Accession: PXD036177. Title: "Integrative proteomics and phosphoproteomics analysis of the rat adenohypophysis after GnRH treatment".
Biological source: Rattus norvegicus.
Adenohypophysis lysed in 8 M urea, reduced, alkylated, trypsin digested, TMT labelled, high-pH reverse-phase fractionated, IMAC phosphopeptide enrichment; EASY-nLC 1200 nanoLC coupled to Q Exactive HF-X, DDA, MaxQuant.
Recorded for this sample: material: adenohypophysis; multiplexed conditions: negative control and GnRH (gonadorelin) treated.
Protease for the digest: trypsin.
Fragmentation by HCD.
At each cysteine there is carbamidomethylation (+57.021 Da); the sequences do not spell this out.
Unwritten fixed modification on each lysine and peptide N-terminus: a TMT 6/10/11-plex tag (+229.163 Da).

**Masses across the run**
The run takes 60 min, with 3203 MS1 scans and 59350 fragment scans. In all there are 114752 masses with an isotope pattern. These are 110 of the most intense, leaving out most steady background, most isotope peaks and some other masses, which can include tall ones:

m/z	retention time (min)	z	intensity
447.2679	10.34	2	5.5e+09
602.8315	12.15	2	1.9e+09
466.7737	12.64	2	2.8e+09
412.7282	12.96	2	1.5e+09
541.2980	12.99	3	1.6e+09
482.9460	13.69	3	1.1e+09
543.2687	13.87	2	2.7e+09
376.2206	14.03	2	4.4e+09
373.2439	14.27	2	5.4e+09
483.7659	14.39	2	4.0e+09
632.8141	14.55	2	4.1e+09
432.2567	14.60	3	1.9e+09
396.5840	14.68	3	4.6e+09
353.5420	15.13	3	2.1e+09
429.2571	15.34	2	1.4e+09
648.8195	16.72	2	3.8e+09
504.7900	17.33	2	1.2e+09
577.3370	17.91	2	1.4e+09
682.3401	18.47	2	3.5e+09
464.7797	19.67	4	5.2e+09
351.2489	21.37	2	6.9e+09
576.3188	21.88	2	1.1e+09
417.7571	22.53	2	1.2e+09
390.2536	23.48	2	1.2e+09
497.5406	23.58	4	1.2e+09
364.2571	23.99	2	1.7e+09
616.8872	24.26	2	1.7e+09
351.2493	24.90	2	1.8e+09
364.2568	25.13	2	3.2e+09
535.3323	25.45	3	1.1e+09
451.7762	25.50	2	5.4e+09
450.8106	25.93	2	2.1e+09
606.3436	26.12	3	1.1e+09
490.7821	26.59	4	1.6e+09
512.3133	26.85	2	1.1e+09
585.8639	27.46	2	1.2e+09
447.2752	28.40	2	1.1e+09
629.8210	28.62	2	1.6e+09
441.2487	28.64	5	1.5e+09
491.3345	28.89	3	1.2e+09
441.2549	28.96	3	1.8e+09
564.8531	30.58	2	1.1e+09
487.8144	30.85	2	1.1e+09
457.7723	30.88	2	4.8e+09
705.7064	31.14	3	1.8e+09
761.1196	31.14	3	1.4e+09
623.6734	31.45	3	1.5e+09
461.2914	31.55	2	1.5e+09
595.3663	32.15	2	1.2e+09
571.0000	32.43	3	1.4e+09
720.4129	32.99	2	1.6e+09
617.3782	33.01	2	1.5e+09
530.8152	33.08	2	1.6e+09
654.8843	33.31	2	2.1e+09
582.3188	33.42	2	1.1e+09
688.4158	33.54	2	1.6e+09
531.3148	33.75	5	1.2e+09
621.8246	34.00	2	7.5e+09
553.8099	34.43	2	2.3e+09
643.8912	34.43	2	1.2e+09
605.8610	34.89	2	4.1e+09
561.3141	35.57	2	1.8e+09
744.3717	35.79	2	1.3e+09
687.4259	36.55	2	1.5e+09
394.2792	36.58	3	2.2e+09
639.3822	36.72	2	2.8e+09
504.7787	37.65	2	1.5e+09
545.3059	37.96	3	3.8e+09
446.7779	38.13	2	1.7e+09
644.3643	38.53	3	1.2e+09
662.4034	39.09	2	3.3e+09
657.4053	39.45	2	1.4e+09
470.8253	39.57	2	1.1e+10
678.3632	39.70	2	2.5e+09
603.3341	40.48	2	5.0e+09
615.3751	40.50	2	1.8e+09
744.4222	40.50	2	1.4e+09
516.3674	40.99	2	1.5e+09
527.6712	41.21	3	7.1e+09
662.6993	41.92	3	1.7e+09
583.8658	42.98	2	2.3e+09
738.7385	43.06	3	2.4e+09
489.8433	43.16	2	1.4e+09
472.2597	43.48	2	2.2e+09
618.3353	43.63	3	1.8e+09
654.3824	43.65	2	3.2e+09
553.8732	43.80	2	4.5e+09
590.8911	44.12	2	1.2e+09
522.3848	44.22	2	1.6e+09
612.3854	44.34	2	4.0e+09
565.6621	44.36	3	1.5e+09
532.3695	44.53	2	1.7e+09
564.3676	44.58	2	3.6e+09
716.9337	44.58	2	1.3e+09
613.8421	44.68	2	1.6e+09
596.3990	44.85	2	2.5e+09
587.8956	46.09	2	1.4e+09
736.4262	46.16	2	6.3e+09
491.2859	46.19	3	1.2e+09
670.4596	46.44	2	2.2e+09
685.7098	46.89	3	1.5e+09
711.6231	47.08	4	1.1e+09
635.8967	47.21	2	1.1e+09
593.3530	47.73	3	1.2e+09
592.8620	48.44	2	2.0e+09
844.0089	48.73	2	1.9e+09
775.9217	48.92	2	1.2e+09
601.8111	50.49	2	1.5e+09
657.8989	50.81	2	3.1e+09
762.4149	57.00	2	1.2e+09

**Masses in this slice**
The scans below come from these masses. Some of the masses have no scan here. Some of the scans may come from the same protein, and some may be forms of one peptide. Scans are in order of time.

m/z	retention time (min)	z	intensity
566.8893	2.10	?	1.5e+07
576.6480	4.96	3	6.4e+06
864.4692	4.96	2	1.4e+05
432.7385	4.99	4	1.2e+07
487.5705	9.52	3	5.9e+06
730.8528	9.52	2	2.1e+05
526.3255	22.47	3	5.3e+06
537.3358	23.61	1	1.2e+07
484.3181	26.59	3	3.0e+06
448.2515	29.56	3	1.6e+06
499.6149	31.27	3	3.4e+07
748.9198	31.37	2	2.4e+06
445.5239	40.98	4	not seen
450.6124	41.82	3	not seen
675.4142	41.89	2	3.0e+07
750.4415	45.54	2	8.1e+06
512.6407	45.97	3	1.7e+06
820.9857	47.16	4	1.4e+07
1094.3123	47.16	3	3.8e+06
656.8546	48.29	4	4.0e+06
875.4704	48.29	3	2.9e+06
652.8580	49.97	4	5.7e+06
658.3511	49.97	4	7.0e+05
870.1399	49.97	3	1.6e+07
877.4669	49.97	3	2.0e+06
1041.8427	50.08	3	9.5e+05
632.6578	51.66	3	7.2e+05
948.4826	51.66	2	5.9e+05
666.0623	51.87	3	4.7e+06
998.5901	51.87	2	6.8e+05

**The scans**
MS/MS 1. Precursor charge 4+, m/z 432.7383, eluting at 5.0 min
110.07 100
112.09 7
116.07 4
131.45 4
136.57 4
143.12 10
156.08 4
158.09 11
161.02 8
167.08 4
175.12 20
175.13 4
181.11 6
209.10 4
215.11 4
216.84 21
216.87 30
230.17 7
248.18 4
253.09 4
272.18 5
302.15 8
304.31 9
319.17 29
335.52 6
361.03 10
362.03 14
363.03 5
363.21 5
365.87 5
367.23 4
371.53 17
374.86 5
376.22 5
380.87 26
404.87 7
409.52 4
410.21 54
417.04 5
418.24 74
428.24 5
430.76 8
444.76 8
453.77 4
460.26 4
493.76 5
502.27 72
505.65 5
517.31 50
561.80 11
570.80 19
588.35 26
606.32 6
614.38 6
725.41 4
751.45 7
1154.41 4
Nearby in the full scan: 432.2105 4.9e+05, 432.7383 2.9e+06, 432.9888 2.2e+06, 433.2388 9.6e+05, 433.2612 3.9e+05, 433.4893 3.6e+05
Leading candidate: RVEHHDHAVVSGR
Certainty: confident, 99%
Explained peaks: 110.07 [immonium H]; 418.24 [y(4)]; 502.27 [b(6)++]; 517.31 [y(5)]; 319.17 [y(3)]; 588.35 [y(6)]; 380.87 [b(7)+++]; 175.12 [y(1)]; 570.80 [b(7)++]; 561.80 [b(7)-H2O++]; 158.09 [y(1)-NH3]; 302.15 [y(3)-NH3]; 444.76 [b(5)++]; 230.17 [whole tag]; 112.09 [immonium R-NH3]; 751.45 [b(4)]; 614.38 [b(3)]; 606.32 [b(8)++]; 181.11 [HA-CO internal]; 428.24 [parent-H2O++++]; 493.76 [b(6)-NH3++]; 363.21 [y(7)++]; 209.10 [HA internal]; 725.41 [y(7)]; 215.11 [y(2)-NH3]; 253.09 [HD internal]

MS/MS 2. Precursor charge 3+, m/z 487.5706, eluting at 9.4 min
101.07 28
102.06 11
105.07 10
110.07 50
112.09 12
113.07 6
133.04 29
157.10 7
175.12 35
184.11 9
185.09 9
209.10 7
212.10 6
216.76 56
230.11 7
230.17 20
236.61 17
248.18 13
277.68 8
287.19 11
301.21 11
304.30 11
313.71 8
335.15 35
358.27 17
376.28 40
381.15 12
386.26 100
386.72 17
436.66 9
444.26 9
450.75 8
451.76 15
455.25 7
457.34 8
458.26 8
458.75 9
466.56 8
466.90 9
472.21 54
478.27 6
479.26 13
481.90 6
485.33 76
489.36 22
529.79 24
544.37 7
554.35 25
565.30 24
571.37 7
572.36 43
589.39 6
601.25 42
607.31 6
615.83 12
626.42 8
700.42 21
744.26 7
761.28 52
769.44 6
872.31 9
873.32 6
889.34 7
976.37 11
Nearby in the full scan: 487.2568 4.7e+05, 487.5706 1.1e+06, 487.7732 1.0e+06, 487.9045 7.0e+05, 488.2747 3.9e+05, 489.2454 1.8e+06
Leading candidate: GVVSQCEHCR
Certainty: confident, 99%
Explained peaks: 386.26 [b(2)]; 485.33 [b(3)]; 472.21 [y(3)]; 761.28 [y(5)]; 110.07 [immonium H]; 572.36 [b(4)]; 601.25 [y(4)]; 175.12 [y(1)]; 335.15 [y(2)]; 133.04 [immonium C(cam)]; 101.07 [immonium Q]; 554.35 [b(4)-H2O]; 700.42 [b(5)]; 230.17 [whole tag]; 236.61 [y(3)++]; 358.27 [a(2)]; 112.09 [immonium R-NH3]; 381.15 [y(5)++]; 976.37 [y(7)]; 102.06 [immonium E]; 287.19 [b(1)]; 436.66 [y(6)-NH3++]; 457.34 [a(3)]; 744.26 [y(5)-NH3]; 889.34 [y(6)]; 544.37 [a(4)]; 481.90 [parent-NH3+++]

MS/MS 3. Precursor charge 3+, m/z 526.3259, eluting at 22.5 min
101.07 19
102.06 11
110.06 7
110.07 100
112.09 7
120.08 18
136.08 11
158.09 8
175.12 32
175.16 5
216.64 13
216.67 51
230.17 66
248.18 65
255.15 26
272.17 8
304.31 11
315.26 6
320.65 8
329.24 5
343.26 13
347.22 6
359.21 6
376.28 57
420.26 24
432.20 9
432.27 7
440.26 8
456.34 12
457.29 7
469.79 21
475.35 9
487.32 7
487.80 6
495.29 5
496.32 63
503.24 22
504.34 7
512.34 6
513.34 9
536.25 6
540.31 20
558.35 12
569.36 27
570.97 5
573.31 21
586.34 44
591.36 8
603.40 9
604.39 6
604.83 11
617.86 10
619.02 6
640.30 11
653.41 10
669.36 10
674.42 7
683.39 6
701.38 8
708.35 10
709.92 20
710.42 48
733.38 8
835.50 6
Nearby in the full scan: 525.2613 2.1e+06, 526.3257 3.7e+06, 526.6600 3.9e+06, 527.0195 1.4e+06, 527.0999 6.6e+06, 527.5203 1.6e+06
Leading candidate: INEPPKPAPR
Certainty: confident, 99%
Explained peaks: 230.17 [whole tag]; 496.32 [y(7)++]; 586.34 [b(3)]; 175.12 [y(1)]; 569.36 [b(6)++]; 255.15 [y(2)-NH3]; 343.26 [b(1)]; 558.35 [a(3)]; 102.06 [immonium E]; 653.41 [b(8)++]; 617.86 [y(9)++]; 272.17 [y(2)]; 158.09 [y(1)-NH3]; 440.26 [y(4)]; 457.29 [b(2)]; 112.09 [immonium R-NH3]; 683.39 [b(4)]; 315.26 [a(1)]; 487.80 [y(7)-NH3++]

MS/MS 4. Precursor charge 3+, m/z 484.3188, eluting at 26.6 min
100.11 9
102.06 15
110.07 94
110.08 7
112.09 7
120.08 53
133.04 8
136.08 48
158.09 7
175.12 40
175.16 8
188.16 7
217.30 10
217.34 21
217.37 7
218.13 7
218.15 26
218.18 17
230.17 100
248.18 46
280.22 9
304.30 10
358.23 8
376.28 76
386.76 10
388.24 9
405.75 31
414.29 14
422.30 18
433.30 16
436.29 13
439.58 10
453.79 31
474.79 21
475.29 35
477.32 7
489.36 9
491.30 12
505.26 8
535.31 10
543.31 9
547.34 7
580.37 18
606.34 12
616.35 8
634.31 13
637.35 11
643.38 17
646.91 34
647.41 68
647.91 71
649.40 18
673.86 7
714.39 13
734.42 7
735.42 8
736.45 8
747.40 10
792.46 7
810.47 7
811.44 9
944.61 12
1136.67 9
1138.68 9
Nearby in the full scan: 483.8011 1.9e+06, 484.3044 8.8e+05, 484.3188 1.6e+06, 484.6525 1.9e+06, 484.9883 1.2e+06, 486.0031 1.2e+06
Leading candidate: KQGVFGK
Certainty: confident, 98%
Explained peaks: 230.17 [whole tag]; 376.28 [y(1)]; 120.08 [immonium F]; 580.37 [y(3)]; 433.30 [y(2)]; 436.29 [b(4)++]; 386.76 [b(3)++]; 736.45 [y(5)]

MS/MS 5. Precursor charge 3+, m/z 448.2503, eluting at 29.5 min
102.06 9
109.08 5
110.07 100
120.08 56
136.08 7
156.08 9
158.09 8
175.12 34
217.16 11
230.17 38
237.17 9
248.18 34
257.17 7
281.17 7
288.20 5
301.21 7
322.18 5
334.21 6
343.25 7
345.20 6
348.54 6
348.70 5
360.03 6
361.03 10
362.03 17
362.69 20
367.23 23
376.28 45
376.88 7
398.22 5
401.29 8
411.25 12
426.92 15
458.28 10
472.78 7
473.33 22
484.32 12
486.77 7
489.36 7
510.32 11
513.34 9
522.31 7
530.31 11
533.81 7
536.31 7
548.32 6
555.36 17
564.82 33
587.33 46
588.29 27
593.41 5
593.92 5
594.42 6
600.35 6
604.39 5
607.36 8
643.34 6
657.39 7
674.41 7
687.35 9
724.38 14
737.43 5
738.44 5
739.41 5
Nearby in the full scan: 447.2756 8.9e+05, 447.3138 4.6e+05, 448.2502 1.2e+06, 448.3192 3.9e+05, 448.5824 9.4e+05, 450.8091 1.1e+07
Leading candidate: DLEHAM(+15.99)LLR
Certainty: confident, 99%
Explained peaks: 110.07 [immonium H]; 587.33 [b(3)]; 230.17 [whole tag]; 175.12 [y(1)]; 362.69 [b(4)++]; 555.36 [y(5)-CH4SO]; 426.92 [parent-CH4SO+++]; 724.38 [b(4)]; 484.32 [y(4)-CH4SO]; 530.31 [y(4)-H2O]; 458.28 [b(2)]; 102.06 [immonium E]; 401.29 [y(3)]; 158.09 [y(1)-NH3]; 345.20 [b(1)]; 548.32 [y(4)]; 288.20 [y(2)]; 398.22 [b(5)++]

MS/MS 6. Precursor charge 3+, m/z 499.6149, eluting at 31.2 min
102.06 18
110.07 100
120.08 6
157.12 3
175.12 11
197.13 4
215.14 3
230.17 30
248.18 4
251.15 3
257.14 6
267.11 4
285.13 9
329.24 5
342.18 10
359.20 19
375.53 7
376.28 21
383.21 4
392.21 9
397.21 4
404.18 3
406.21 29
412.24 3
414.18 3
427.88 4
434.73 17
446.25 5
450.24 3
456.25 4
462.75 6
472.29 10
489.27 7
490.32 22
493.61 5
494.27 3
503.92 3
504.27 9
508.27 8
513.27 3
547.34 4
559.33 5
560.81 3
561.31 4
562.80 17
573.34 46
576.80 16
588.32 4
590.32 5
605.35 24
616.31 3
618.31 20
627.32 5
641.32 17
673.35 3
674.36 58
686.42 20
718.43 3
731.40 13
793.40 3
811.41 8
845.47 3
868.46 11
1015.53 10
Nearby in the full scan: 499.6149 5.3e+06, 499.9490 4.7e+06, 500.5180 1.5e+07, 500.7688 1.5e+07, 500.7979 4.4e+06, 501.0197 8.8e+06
Leading candidate: ESIDHLTIPSR
Certainty: confident, 99%
Explained peaks: 110.07 [immonium H]; 674.36 [b(4)]; 573.34 [y(5)]; 230.17 [whole tag]; 406.21 [b(5)++]; 686.42 [y(6)]; 359.20 [y(3)]; 102.06 [immonium E]; 175.12 [y(1)]; 472.29 [y(4)]; 342.18 [y(3)-NH3]; 504.27 [b(7)-H2O++]; 811.41 [b(5)]; 462.75 [b(6)++]; 446.25 [b(2)]; 559.33 [b(3)]; 493.61 [parent-H2O+++]; 561.31 [y(10)-NH3++]; 197.13 [LT-H2O internal]; 397.21 [b(5)-H2O++]; 513.27 [b(7)++]; 251.15 [HL internal]; 215.14 [LT internal]; 412.24 [y(7)++]; 793.40 [b(5)-H2O]

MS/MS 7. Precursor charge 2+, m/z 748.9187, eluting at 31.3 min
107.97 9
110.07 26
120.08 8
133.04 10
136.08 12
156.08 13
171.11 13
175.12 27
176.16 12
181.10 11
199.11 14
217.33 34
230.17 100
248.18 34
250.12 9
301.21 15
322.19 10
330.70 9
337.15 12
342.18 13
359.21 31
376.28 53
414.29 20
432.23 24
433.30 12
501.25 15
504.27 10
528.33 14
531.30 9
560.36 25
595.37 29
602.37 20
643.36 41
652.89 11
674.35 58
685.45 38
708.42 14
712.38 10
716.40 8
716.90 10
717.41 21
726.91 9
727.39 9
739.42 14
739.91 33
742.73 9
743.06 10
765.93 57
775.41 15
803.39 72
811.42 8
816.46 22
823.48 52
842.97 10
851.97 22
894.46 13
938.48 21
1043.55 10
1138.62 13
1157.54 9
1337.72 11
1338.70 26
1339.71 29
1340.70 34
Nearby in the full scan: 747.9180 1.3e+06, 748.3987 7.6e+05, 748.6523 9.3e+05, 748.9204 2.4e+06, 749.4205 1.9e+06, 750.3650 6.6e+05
Same neutral mass as scan 6, in a different charge state and at about the same time. The peaks in common include scan 6's b(4), b(5) and y(1).
Leading candidate: ESIDHLTIPSR
Certainty: confident, 99%
Explained peaks: 230.17 [whole tag]; 674.35 [b(4)]; 823.48 [y(7)]; 739.91 [parent-H2O++]; 359.21 [b(1)]; 175.12 [y(1)]; 110.07 [immonium H]; 1138.62 [b(8)]; 342.18 [y(3)-NH3]; 504.27 [b(7)-H2O++]; 811.42 [b(5)]

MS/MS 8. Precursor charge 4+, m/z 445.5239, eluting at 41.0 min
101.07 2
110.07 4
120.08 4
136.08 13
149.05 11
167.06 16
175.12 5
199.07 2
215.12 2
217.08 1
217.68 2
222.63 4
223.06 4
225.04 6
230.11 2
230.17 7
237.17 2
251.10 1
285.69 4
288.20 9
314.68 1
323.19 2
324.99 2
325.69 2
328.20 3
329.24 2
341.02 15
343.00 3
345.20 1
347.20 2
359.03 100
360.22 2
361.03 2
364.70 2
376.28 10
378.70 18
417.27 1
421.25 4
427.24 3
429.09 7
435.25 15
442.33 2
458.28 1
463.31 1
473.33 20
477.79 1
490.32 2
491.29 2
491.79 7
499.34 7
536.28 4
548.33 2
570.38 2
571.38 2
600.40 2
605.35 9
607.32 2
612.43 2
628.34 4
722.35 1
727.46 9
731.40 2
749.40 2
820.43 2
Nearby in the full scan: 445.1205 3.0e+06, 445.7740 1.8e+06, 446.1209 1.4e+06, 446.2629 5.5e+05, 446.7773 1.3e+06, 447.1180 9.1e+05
Leading candidate: NFHQLLLNPPK
Certainty: confident, 99%
Explained peaks: 473.33 [y(2)]; 378.70 [b(4)++]; 435.25 [b(5)++]; 376.28 [y(1)]; 605.35 [b(8)++]; 491.79 [b(6)++]; 230.17 [whole tag]; 285.69 [y(3)++]; 120.08 [immonium F]; 110.07 [immonium H]; 628.34 [b(3)]; 570.38 [y(3)]; 237.17 [y(2)++]; 548.33 [b(7)++]; 101.07 [immonium Q]; 491.29 [b(2)]; 314.68 [b(3)++]
Likely also present: VLGIDYPATR [z=3] - 175.12 [y(1)]; 347.20 [y(3)]; 442.33 [b(2)]; 499.34 [b(3)]; 607.32 [y(5)]; 612.43 [b(4)]; 722.35 [y(6)]; 727.46 [b(5)]

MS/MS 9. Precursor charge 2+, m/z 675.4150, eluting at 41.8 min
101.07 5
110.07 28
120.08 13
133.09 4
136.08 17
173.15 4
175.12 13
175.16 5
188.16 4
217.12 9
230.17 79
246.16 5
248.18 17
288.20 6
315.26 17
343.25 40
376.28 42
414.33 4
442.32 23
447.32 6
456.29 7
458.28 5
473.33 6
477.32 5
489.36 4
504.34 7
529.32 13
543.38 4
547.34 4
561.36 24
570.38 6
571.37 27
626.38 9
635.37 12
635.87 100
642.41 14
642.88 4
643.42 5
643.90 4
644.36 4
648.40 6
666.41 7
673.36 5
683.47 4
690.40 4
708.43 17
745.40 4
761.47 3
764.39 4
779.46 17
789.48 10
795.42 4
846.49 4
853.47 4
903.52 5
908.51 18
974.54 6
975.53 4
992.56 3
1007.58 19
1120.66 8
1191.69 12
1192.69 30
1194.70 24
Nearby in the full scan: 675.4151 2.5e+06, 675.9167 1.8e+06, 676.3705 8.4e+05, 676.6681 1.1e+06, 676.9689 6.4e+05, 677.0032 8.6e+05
Leading candidate: LVEAFGGAK
Certainty: confident, 99%
Explained peaks: 230.17 [whole tag]; 376.28 [y(1)]; 343.25 [b(1)]; 571.37 [b(3)]; 561.36 [y(4)]; 442.32 [b(2)]; 1007.58 [y(8)]; 908.51 [y(7)]; 708.43 [y(5)]; 315.26 [a(1)]; 779.46 [y(6)]; 642.41 [b(4)]; 120.08 [immonium F]; 789.48 [b(5)]; 666.41 [parent-H2O++]; 504.34 [y(3)]; 447.32 [y(2)]; 903.52 [b(7)]; 846.49 [b(6)]; 543.38 [a(3)]; 414.33 [a(2)]; 761.47 [a(5)]

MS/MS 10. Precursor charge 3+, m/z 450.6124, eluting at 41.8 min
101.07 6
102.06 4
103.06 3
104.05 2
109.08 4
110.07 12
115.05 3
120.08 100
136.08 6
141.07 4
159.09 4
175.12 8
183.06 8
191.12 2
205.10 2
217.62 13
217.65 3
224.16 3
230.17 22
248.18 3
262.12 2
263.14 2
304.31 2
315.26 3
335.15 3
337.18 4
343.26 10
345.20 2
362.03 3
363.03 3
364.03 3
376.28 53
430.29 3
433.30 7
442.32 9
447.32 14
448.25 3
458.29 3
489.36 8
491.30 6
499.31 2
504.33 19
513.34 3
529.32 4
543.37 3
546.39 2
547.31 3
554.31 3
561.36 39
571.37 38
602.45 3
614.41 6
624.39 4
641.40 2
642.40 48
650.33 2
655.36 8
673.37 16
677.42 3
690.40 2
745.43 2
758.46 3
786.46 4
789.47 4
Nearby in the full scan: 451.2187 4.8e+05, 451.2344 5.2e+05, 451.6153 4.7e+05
The same neutral mass as scan 9, in a different charge state and at about the same time. The peaks in common include that scan's b(2), b(3), b(4), b(5), y(1), y(2), y(3) and y(4).
Leading candidate: LVEAFGGAK
Certainty: confident, 99%
Explained peaks: 120.08 [immonium F]; 376.28 [y(1)]; 642.40 [b(4)]; 561.36 [y(4)]; 571.37 [b(3)]; 230.17 [whole tag]; 504.33 [y(3)]; 447.32 [y(2)]; 343.26 [b(1)]; 442.32 [b(2)]; 614.41 [a(4)]; 789.47 [b(5)]; 102.06 [immonium E]; 624.39 [b(4)-H2O]; 224.16 [y(2)++]; 543.37 [a(3)]; 115.05 [GG internal]; 430.29 [y(2)-NH3]; 315.26 [a(1)]; 205.10 [FG internal]; 262.12 [FGG internal]

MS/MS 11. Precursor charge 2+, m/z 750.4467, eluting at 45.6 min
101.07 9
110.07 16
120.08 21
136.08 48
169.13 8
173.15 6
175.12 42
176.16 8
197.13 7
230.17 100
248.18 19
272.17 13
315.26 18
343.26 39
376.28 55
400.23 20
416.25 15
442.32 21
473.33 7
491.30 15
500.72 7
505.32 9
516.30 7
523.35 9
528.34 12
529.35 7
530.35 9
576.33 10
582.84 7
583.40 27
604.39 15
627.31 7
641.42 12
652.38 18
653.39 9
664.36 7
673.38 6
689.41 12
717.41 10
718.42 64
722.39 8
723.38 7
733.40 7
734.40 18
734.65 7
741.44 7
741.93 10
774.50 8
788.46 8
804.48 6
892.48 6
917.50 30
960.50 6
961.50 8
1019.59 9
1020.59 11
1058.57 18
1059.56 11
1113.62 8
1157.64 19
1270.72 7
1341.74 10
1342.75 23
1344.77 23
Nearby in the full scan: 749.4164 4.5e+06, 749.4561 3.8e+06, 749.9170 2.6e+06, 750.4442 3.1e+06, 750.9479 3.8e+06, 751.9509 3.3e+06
Leading candidate: LVSCVEPVVLR
Certainty: confident, 99%
Explained peaks: 230.17 [whole tag]; 175.12 [y(1)]; 343.26 [b(1)]; 917.50 [b(6)]; 583.40 [y(5)]; 442.32 [b(2)]; 1157.64 [y(10)]; 1058.57 [y(9)]; 315.26 [a(1)]; 788.46 [b(5)]; 1113.62 [b(8)]; 529.35 [b(3)]; 741.44 [parent-H2O++]

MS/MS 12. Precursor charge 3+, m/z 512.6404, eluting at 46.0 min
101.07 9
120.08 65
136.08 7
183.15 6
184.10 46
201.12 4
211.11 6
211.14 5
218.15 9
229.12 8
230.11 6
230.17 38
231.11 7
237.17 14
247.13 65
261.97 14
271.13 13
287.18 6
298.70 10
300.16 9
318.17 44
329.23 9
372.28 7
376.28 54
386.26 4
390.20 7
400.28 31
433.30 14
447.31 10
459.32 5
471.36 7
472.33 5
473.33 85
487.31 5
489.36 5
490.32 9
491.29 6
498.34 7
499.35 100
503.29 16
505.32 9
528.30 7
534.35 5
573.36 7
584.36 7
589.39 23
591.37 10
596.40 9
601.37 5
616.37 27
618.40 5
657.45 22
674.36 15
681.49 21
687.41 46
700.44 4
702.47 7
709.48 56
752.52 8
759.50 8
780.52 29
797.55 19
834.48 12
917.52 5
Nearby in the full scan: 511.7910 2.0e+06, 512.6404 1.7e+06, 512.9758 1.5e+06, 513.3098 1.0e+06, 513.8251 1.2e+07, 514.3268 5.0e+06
Leading candidate: CLLAFTQPK
Certainty: confident, 99%
Explained peaks: 473.33 [y(2)]; 120.08 [immonium F]; 376.28 [y(1)]; 687.41 [b(4)]; 230.17 [whole tag]; 616.37 [b(3)]; 503.29 [b(2)]; 237.17 [y(2)++]; 834.48 [b(5)]; 101.07 [immonium Q]; 390.20 [b(1)]; 584.36 [y(3)-NH3]; 917.52 [b(6)-H2O]

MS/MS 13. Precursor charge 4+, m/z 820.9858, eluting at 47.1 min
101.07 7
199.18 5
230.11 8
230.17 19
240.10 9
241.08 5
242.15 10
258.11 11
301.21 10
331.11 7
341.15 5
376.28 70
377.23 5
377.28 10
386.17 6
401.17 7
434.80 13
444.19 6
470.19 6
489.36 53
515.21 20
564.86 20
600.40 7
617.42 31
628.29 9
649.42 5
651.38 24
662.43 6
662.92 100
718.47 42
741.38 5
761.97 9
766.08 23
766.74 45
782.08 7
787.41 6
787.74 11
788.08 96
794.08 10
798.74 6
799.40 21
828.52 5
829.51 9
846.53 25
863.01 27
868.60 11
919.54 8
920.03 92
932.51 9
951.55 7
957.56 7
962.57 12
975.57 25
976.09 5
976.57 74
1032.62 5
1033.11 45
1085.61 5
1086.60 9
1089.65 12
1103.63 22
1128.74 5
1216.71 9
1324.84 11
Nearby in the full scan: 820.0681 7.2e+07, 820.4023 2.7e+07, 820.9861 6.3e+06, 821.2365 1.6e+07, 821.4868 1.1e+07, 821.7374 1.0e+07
Leading candidate: APLKPYPVPTSDNILIQEQTQLK
Certainty: confident, 99%
Explained peaks: 662.92 [b(8)++]; 920.03 [b(13)++]; 976.57 [b(14)++]; 376.28 [y(1)]; 489.36 [y(2)]; 1033.11 [b(15)++]; 718.47 [y(4)]; 617.42 [y(3)]; 863.01 [b(12)++]; 846.53 [y(5)]; 975.57 [y(6)]; 1103.63 [y(7)]; 564.86 [b(6)++]; 515.21 [PTSDN internal]; 230.17 [whole tag]; 434.80 [b(4)++]; 1089.65 [b(16)++]; 258.11 [QE internal]; 868.60 [b(4)]; 1324.84 [b(8)]; 301.21 [b(1)]; 242.15 [IQ internal]; 1216.71 [y(8)]; 628.29 [PTSDNI internal]; 829.51 [y(5)-NH3]; 761.97 [b(10)++]; 1086.60 [y(7)-NH3]; 240.10 [QE-H2O internal]; 230.11 [QT internal]; 957.56 [y(6)-H2O]; 401.17 [PTSD internal]; 101.07 [immonium Q]; 600.40 [y(3)-NH3]; 386.17 [QEQ internal]; 828.52 [y(5)-H2O]; 1085.61 [y(7)-H2O]

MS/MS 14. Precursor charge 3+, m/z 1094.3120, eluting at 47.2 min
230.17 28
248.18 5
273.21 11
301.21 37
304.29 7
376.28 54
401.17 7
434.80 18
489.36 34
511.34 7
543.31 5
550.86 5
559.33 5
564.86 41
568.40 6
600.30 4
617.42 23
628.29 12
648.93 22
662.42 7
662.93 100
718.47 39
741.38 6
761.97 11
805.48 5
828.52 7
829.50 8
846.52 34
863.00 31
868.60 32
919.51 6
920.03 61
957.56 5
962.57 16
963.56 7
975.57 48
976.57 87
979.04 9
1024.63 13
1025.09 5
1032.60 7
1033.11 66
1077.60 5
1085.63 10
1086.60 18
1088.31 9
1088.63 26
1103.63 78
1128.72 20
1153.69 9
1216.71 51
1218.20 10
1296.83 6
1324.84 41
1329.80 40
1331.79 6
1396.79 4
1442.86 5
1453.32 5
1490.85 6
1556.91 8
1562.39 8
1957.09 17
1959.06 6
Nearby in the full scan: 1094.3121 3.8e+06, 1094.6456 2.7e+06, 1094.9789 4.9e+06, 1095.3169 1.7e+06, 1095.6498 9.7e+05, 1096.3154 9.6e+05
Same neutral mass as scan 13, in a different charge state and at about the same time. The peaks in common include scan 13's y(1), y(2), y(3), y(4), y(5), y(6), y(7) and y(8).
Leading candidate: APLKPYPVPTSDNILIQEQTQLK
Certainty: confident, 99%
Explained peaks: 662.93 [b(8)++]; 976.57 [b(14)++]; 1103.63 [y(7)]; 1033.11 [b(15)++]; 920.03 [b(13)++]; 376.28 [y(1)]; 1216.71 [y(8)]; 975.57 [y(6)]; 1324.84 [b(8)]; 564.86 [b(6)++]; 1329.80 [y(9)]; 718.47 [y(4)]; 301.21 [b(1)]; 489.36 [y(2)]; 846.52 [y(5)]; 868.60 [b(4)]; 863.00 [b(12)++]; 230.17 [whole tag]; 1088.63 [parent-NH3+++]; 617.42 [y(3)]; 1128.72 [b(6)]; 434.80 [b(4)++]; 1086.60 [y(7)-NH3]; 1957.09 [y(15)]; 628.29 [PTSDNI internal]; 761.97 [b(10)++]; 273.21 [a(1)]; 1218.20 [b(18)++]; 1153.69 [b(17)++]; 979.04 [y(15)++]; 1088.31 [parent-H2O+++]; 829.50 [y(5)-NH3]; 1556.91 [y(11)]; 511.34 [b(3)]; 401.17 [PTSD internal]; 828.52 [y(5)-H2O]; 1490.85 [y(22)++]; 568.40 [PLK internal]; 543.31 [y(7)-H2O++]; 1453.32 [b(22)++]; 957.56 [y(6)-H2O]; 1396.79 [b(21)++]

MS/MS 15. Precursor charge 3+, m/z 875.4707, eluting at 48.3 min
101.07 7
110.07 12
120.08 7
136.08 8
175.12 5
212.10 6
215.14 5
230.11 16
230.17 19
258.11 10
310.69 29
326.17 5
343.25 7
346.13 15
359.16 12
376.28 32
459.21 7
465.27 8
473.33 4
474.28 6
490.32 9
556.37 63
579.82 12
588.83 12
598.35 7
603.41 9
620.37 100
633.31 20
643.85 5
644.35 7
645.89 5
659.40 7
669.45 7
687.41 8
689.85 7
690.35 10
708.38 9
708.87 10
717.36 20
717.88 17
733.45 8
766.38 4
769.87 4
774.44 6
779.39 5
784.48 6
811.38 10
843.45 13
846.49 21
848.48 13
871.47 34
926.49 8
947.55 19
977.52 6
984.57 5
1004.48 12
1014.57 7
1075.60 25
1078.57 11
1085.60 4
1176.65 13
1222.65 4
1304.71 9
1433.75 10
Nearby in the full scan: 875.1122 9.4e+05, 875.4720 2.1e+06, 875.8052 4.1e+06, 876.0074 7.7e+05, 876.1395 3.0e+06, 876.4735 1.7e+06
Leading candidate: LFLNETQTQEITEDIPM(+15.99)K
Certainty: confident, 99%
Explained peaks: 620.37 [y(3)]; 556.37 [y(3)-CH4SO]; 376.28 [y(1)]; 310.69 [y(3)++]; 1075.60 [b(7)]; 846.49 [b(5)]; 947.55 [b(6)]; 230.17 [whole tag]; 230.11 [TQ internal]; 346.13 [TED internal]; 848.48 [y(5)]; 1176.65 [b(8)]; 359.16 [ETQ internal]; 1078.57 [y(7)]; 1433.75 [b(10)]; 258.11 [QE internal]; 603.41 [b(3)]; 490.32 [b(2)]; 1304.71 [b(9)]; 733.45 [y(4)]; 343.25 [b(1)]; 669.45 [y(4)-CH4SO]; 120.08 [immonium F]; 1014.57 [y(7)-CH4SO]; 101.07 [immonium Q]; 459.21 [ITED internal]; 212.10 [TQ-H2O internal]; 977.52 [y(6)]; 784.48 [y(5)-CH4SO]; 215.14 [IT internal]; 326.17 [DIP internal]

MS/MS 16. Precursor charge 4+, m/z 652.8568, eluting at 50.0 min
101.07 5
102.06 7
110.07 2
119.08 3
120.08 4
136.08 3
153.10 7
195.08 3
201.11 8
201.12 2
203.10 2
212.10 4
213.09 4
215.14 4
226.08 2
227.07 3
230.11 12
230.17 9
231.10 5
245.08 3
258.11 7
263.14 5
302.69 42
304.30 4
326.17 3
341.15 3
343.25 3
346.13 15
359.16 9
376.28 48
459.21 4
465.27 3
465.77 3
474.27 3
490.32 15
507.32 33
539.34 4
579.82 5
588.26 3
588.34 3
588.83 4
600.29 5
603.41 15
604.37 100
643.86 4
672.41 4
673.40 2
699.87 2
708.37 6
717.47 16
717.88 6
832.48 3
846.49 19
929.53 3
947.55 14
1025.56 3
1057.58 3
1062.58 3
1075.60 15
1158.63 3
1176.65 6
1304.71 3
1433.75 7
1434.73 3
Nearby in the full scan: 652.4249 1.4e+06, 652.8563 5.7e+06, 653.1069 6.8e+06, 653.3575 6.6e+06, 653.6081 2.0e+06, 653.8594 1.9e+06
Against scan 15, the neutral mass is about 15.99 Da lighter. The peaks in common include that scan's b(3), b(5), b(6), b(7), b(8), b(9), b(10) and y(1). Shifted by that mass, divided by the ion's charge: that scan's y(3) to 604.37, y(3)++ to 302.69, y(5) to 832.48, y(7) to 1062.58.
Leading candidate: LFLNETQTQEITEDIPMK
Certainty: confident, 99%
Explained peaks: 604.37 [y(3)]; 376.28 [y(1)]; 302.69 [y(3)++]; 507.32 [y(2)]; 846.49 [b(5)]; 1075.60 [b(7)]; 490.32 [b(2)]; 603.41 [b(3)]; 346.13 [TED internal]; 947.55 [b(6)]; 230.11 [TQ internal]; 359.16 [ETQ internal]; 230.17 [whole tag]; 1433.75 [b(10)]; 102.06 [immonium E]; 258.11 [QE internal]; 708.37 [y(10)-NH3++]; 1176.65 [b(8)]; 231.10 [ET internal]; 101.07 [immonium Q]; 579.82 [y(8)-NH3++]; 215.14 [IT internal]; 459.21 [ITED internal]; 212.10 [TQ-H2O internal]; 120.08 [immonium F]; 213.09 [ET-H2O internal]; 343.25 [b(1)]; 1304.71 [b(9)]; 326.17 [DIP internal]; 929.53 [b(6)-H2O]; 832.48 [y(5)]; 1062.58 [y(7)]; 1057.58 [b(7)-H2O]; 227.07 [ED-H2O internal]; 341.15 [ETQ-H2O internal]; 245.08 [ED internal]; 1158.63 [b(8)-H2O]; 203.10 [ET-CO internal]

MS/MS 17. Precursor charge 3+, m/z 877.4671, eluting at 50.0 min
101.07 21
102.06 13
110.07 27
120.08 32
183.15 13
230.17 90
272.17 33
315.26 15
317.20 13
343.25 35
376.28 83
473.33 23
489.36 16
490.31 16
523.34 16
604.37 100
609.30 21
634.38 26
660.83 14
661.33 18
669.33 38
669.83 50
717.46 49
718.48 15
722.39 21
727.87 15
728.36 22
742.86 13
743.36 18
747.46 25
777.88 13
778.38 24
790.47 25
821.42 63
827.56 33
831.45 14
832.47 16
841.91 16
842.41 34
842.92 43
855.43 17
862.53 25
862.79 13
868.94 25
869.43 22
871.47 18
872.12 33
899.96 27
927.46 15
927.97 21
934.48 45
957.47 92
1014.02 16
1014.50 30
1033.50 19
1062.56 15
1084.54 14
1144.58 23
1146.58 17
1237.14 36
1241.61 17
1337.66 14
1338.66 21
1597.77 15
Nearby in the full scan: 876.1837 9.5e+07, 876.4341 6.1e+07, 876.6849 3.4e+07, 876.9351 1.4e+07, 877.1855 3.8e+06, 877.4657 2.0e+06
Relative to scan 16, this peptide measures about 21.98 Da heavier. The peaks in common include scan 16's b(1), b(2), y(1), y(3), y(5) and y(7).
Leading candidate: LFLNETQTQEITEDIPMK + a sodium ion in place of a proton (+21.982 Da) (site open)
Certainty: probable, 90%
Explained peaks: 604.37 [y(3)]; 957.47 [y(14)++]; 230.17 [whole tag]; 376.28 [y(1)]; 717.46 [b(4)]; 343.25 [b(1)]; 120.08 [immonium F]; 1014.50 [y(15)++]; 1144.58 [y(17)++]; 101.07 [immonium Q]; 871.47 [parent-H2O+++]; 490.31 [b(2)]; 832.47 [y(5)]; 315.26 [a(1)]; 1062.56 [y(7)]; 727.87 [y(10)++]; 102.06 [immonium E]

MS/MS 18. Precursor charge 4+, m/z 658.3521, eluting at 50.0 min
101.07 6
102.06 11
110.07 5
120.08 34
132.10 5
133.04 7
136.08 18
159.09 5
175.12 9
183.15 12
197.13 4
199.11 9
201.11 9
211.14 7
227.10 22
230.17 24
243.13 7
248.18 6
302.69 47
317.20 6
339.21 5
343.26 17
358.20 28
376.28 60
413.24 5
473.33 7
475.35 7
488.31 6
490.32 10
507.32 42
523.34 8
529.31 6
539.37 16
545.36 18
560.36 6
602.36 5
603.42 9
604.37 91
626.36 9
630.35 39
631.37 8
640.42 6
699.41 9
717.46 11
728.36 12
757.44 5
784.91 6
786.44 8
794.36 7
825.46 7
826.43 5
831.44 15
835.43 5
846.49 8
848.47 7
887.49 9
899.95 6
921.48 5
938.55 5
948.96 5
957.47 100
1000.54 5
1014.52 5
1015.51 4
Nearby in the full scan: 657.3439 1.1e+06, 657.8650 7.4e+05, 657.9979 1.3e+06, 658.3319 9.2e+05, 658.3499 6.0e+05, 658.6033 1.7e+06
Leading candidate: LFLNETQTQEITEDIPMK, carrying a sodium ion in place of a proton (+21.982 Da) at an undetermined site
Certainty: possible, 40%
Explained peaks: 957.47 [y(14)++]; 604.37 [y(3)]; 376.28 [y(1)]; 302.69 [y(3)++]; 507.32 [y(2)]; 120.08 [immonium F]; 230.17 [whole tag]; 343.26 [b(1)]; 183.15 [IP-CO internal]; 102.06 [immonium E]; 490.32 [b(2)]; 603.42 [b(3)]; 846.49 [b(5)]; 211.14 [IP internal]; 101.07 [immonium Q]; 948.96 [y(14)-NH3++]

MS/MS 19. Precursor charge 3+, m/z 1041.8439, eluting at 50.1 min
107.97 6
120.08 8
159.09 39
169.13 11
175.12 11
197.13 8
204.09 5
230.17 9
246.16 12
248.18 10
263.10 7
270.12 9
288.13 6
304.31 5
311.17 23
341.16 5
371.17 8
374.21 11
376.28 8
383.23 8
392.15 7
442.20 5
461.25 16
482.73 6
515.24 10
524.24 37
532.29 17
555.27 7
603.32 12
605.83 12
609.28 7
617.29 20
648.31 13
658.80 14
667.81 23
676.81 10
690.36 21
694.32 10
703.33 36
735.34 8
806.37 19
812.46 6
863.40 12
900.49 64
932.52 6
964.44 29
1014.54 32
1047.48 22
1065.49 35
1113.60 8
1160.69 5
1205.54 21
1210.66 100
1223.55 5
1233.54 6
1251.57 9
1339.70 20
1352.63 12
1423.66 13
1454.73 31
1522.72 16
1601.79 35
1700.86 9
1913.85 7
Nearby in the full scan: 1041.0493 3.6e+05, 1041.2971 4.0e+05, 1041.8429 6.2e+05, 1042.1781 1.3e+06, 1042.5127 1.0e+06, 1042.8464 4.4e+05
Leading candidate: SESDSAGTTWTAVFDEPVNPLSAASGAAR
Certainty: confident, 99%
Explained peaks: 1210.66 [y(13)]; 900.49 [y(10)]; 159.09 [immonium W]; 1065.49 [b(9)]; 1601.79 [y(16)]; 1014.54 [y(11)]; 1454.73 [y(15)]; 964.44 [b(8)]; 311.17 [PVN internal]; 1047.48 [b(9)-H2O]; 690.36 [y(8)]; 1339.70 [y(14)]; 806.37 [b(6)]; 532.29 [y(6)]; 1522.72 [b(13)]; 461.25 [y(5)]; 1423.66 [b(12)]; 648.31 [b(4)]; 603.32 [y(7)]; 863.40 [b(7)]; 605.83 [y(13)++]; 246.16 [y(2)]; 1352.63 [b(11)]; 169.13 [PV-CO internal]; 175.12 [y(1)]; 374.21 [y(4)]; 1251.57 [b(10)]; 270.12 [TW-H2O internal]; 230.17 [whole tag]; 1700.86 [y(17)]; 1113.60 [y(12)]; 120.08 [immonium F]; 735.34 [b(5)]; 197.13 [PV internal]; 263.10 [FD internal]; 1913.85 [b(16)]; 392.15 [FDE internal]; 1233.54 [b(10)-H2O]; 288.13 [TW internal]

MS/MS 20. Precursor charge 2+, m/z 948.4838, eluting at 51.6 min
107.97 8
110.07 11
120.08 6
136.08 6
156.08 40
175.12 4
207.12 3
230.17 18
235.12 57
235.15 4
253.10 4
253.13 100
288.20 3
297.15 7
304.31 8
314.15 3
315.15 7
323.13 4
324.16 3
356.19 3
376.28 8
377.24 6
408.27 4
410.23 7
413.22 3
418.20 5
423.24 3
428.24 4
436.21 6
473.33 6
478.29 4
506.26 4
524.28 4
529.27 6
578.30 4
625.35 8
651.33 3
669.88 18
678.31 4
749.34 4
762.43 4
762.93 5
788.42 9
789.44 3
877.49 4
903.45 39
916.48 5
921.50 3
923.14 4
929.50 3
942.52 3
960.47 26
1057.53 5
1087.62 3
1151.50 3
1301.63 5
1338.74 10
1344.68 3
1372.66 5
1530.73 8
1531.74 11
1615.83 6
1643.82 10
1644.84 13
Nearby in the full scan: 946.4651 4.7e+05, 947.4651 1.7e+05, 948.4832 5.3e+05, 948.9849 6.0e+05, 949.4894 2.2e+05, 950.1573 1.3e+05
Leading candidate: FTFYDGPPFATGLPH
Certainty: confident, 99%
Explained peaks: 253.13 [y(2)]; 235.12 [y(2)-H2O]; 156.08 [y(1)]; 903.45 [b(5)]; 960.47 [b(6)]; 230.17 [whole tag]; 110.07 [immonium H]; 1643.82 [b(13)]; 788.42 [b(4)]; 1530.73 [b(12)]; 625.35 [b(3)]; 120.08 [immonium F]; 1615.83 [a(13)]; 377.24 [b(1)]; 136.08 [immonium Y]; 1372.66 [b(10)]; 1301.63 [b(9)]; 1057.53 [b(7)]; 506.26 [y(5)-H2O]; 524.28 [y(5)]; 478.29 [b(2)]; 413.22 [PPFA internal]; 423.24 [y(4)]; 1344.68 [a(10)]

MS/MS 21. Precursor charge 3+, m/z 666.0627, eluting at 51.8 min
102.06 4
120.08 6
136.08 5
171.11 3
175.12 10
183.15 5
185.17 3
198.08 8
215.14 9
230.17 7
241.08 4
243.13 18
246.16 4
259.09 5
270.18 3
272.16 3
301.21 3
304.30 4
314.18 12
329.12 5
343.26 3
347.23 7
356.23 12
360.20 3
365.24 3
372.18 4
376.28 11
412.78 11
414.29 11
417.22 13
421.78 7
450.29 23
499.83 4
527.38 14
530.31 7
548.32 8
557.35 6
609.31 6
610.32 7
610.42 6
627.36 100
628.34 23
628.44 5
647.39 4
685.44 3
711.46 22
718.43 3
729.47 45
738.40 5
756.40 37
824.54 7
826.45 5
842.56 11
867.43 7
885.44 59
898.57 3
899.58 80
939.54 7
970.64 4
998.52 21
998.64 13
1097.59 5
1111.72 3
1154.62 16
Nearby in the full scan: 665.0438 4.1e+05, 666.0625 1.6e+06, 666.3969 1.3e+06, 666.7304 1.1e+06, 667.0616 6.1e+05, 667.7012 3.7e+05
Leading candidate: AILTTIGVLEEPLGNAR
Certainty: confident, 99%
Explained peaks: 627.36 [y(6)]; 899.58 [b(7)]; 885.44 [y(8)]; 729.47 [b(5)]; 756.40 [y(7)]; 711.46 [b(5)-H2O]; 998.52 [y(9)]; 243.13 [LE internal]; 1154.62 [y(11)]; 527.38 [b(3)]; 417.22 [y(4)]; 998.64 [b(8)]; 314.18 [y(6)++]; 414.29 [b(2)]; 842.56 [b(6)]; 175.12 [y(1)]; 215.14 [LT internal]; 230.17 [whole tag]; 867.43 [y(8)-H2O]; 530.31 [y(5)]; 824.54 [b(6)-H2O]; 610.42 [b(4)-H2O]; 738.40 [y(7)-H2O]; 259.09 [EE internal]; 1097.59 [y(10)]; 372.18 [LEE internal]; 246.16 [y(2)]; 102.06 [immonium E]; 241.08 [EE-H2O internal]; 301.21 [b(1)]; 272.16 [TIG internal]; 1111.72 [b(9)]; 270.18 [IGV internal]; 360.20 [y(3)]; 171.11 [IG internal]
Likely also present: DIVPGDIVEIAVGDK [z=3] - 376.28 [y(1)]; 548.32 [y(3)]; 557.35 [b(3)]; 647.39 [y(4)]; 718.43 [y(5)]; 826.45 [b(6)]; 939.54 [b(7)]

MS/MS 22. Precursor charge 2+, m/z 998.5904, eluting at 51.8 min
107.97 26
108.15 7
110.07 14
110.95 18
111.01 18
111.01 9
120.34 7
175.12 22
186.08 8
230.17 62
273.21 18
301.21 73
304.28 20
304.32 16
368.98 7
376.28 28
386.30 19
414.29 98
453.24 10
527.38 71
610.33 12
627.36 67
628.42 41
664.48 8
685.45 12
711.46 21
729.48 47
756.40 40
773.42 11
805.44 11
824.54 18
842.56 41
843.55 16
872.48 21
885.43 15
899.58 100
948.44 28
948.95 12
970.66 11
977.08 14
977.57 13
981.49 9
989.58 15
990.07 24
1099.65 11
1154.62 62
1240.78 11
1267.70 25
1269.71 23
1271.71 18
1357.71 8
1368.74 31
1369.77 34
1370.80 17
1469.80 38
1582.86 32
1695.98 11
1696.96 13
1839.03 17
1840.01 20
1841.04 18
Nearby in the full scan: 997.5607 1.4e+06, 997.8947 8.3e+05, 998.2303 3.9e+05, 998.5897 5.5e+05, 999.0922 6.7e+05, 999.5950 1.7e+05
The same neutral mass as scan 21, in a different charge state and at about the same time. Recurring here: that scan's b(5), b(6), b(7), y(1), y(6), y(7), y(8) and y(11).
Leading candidate: AILTTIGVLEEPLGNAR
Certainty: confident, 99%
Explained peaks: 899.58 [b(7)]; 414.29 [b(2)]; 301.21 [b(1)]; 527.38 [b(3)]; 627.36 [y(6)]; 230.17 [whole tag]; 1154.62 [y(11)]; 729.48 [b(5)]; 842.56 [b(6)]; 628.42 [b(4)]; 756.40 [y(7)]; 1469.80 [y(14)]; 1582.86 [y(15)]; 1368.74 [y(13)]; 1267.70 [y(12)]; 990.07 [parent-NH3++]; 175.12 [y(1)]; 711.46 [b(5)-H2O]; 386.30 [a(2)]; 273.21 [a(1)]; 824.54 [b(6)-H2O]; 885.43 [y(8)]; 989.58 [parent-H2O++]; 610.33 [y(6)-NH3]; 1240.78 [b(10)]; 1695.98 [y(16)]; 981.49 [y(9)-NH3]

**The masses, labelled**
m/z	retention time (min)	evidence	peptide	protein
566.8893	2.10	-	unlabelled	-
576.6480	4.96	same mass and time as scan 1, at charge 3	RVEHHDHAVVSGR	Aifm1
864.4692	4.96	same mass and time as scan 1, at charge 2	RVEHHDHAVVSGR	Aifm1
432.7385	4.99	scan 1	RVEHHDHAVVSGR	Aifm1
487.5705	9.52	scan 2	GVVSQCEHCR	Zmym3
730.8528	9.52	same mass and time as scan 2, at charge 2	GVVSQCEHCR	Zmym3
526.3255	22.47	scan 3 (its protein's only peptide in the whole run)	INEPPKPAPR	Dab2 (rests on one peptide)
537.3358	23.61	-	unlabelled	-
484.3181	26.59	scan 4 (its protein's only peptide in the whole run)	KQGVFGK	Eml3 (rests on one peptide)
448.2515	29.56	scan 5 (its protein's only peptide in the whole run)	DLEHAM(+15.99)LLR	Taok1 (rests on one peptide)
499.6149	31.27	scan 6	ESIDHLTIPSR	Iars1
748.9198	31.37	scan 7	ESIDHLTIPSR	Iars1
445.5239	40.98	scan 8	NFHQLLLNPPK	Ppp6r2
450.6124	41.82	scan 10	LVEAFGGAK	Nptxr
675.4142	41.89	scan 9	LVEAFGGAK	Nptxr
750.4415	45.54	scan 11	LVSCVEPVVLR	Ppp6r2
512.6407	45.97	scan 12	CLLAFTQPK	Exosc7
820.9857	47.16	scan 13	APLKPYPVPTSDNILIQEQTQLK	Iars1
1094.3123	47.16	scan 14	APLKPYPVPTSDNILIQEQTQLK	Iars1
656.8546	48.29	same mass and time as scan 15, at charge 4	LFLNETQTQEITEDIPM(+15.99)K	Iars1
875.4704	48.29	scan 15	LFLNETQTQEITEDIPM(+15.99)K	Iars1
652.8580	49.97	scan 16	LFLNETQTQEITEDIPMK	Iars1
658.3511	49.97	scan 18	LFLNETQTQEITEDIPMK and a sodium ion in place of a proton (+21.982 Da), position not fixed by the fragments (only a guess)	Iars1, if the peptide is right
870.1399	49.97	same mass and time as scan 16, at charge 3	LFLNETQTQEITEDIPMK	Iars1
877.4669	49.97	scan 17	LFLNETQTQEITEDIPMK, carrying a sodium ion in place of a proton (+21.982 Da) at an undetermined site	Iars1
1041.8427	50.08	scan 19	SESDSAGTTWTAVFDEPVNPLSAASGAAR	Ppp6r2
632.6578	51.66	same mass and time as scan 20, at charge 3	FTFYDGPPFATGLPH	Iars1
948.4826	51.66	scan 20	FTFYDGPPFATGLPH	Iars1
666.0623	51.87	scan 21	AILTTIGVLEEPLGNAR	Ppp6r2
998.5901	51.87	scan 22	AILTTIGVLEEPLGNAR	Ppp6r2

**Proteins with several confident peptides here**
- Scans 6, 7, 13, 14, 15, 16, 17 and 20: 4 peptides of Isoleucine--tRNA ligase, cytoplasmic (Iars1, F1LS86). These scans cover residues 41-55, 501-511, 1039-1061 and 1227-1244 of its 1262 residues. Scan 18 may belong here too.
- Scans 8, 11, 19, 21 and 22: 4 peptides of Protein phosphatase 6, regulatory subunit 2 (Ppp6r2, A0A0G2JV49). These scans cover residues 169-179, 314-324, 327-343 and 705-733 of its 949 residues.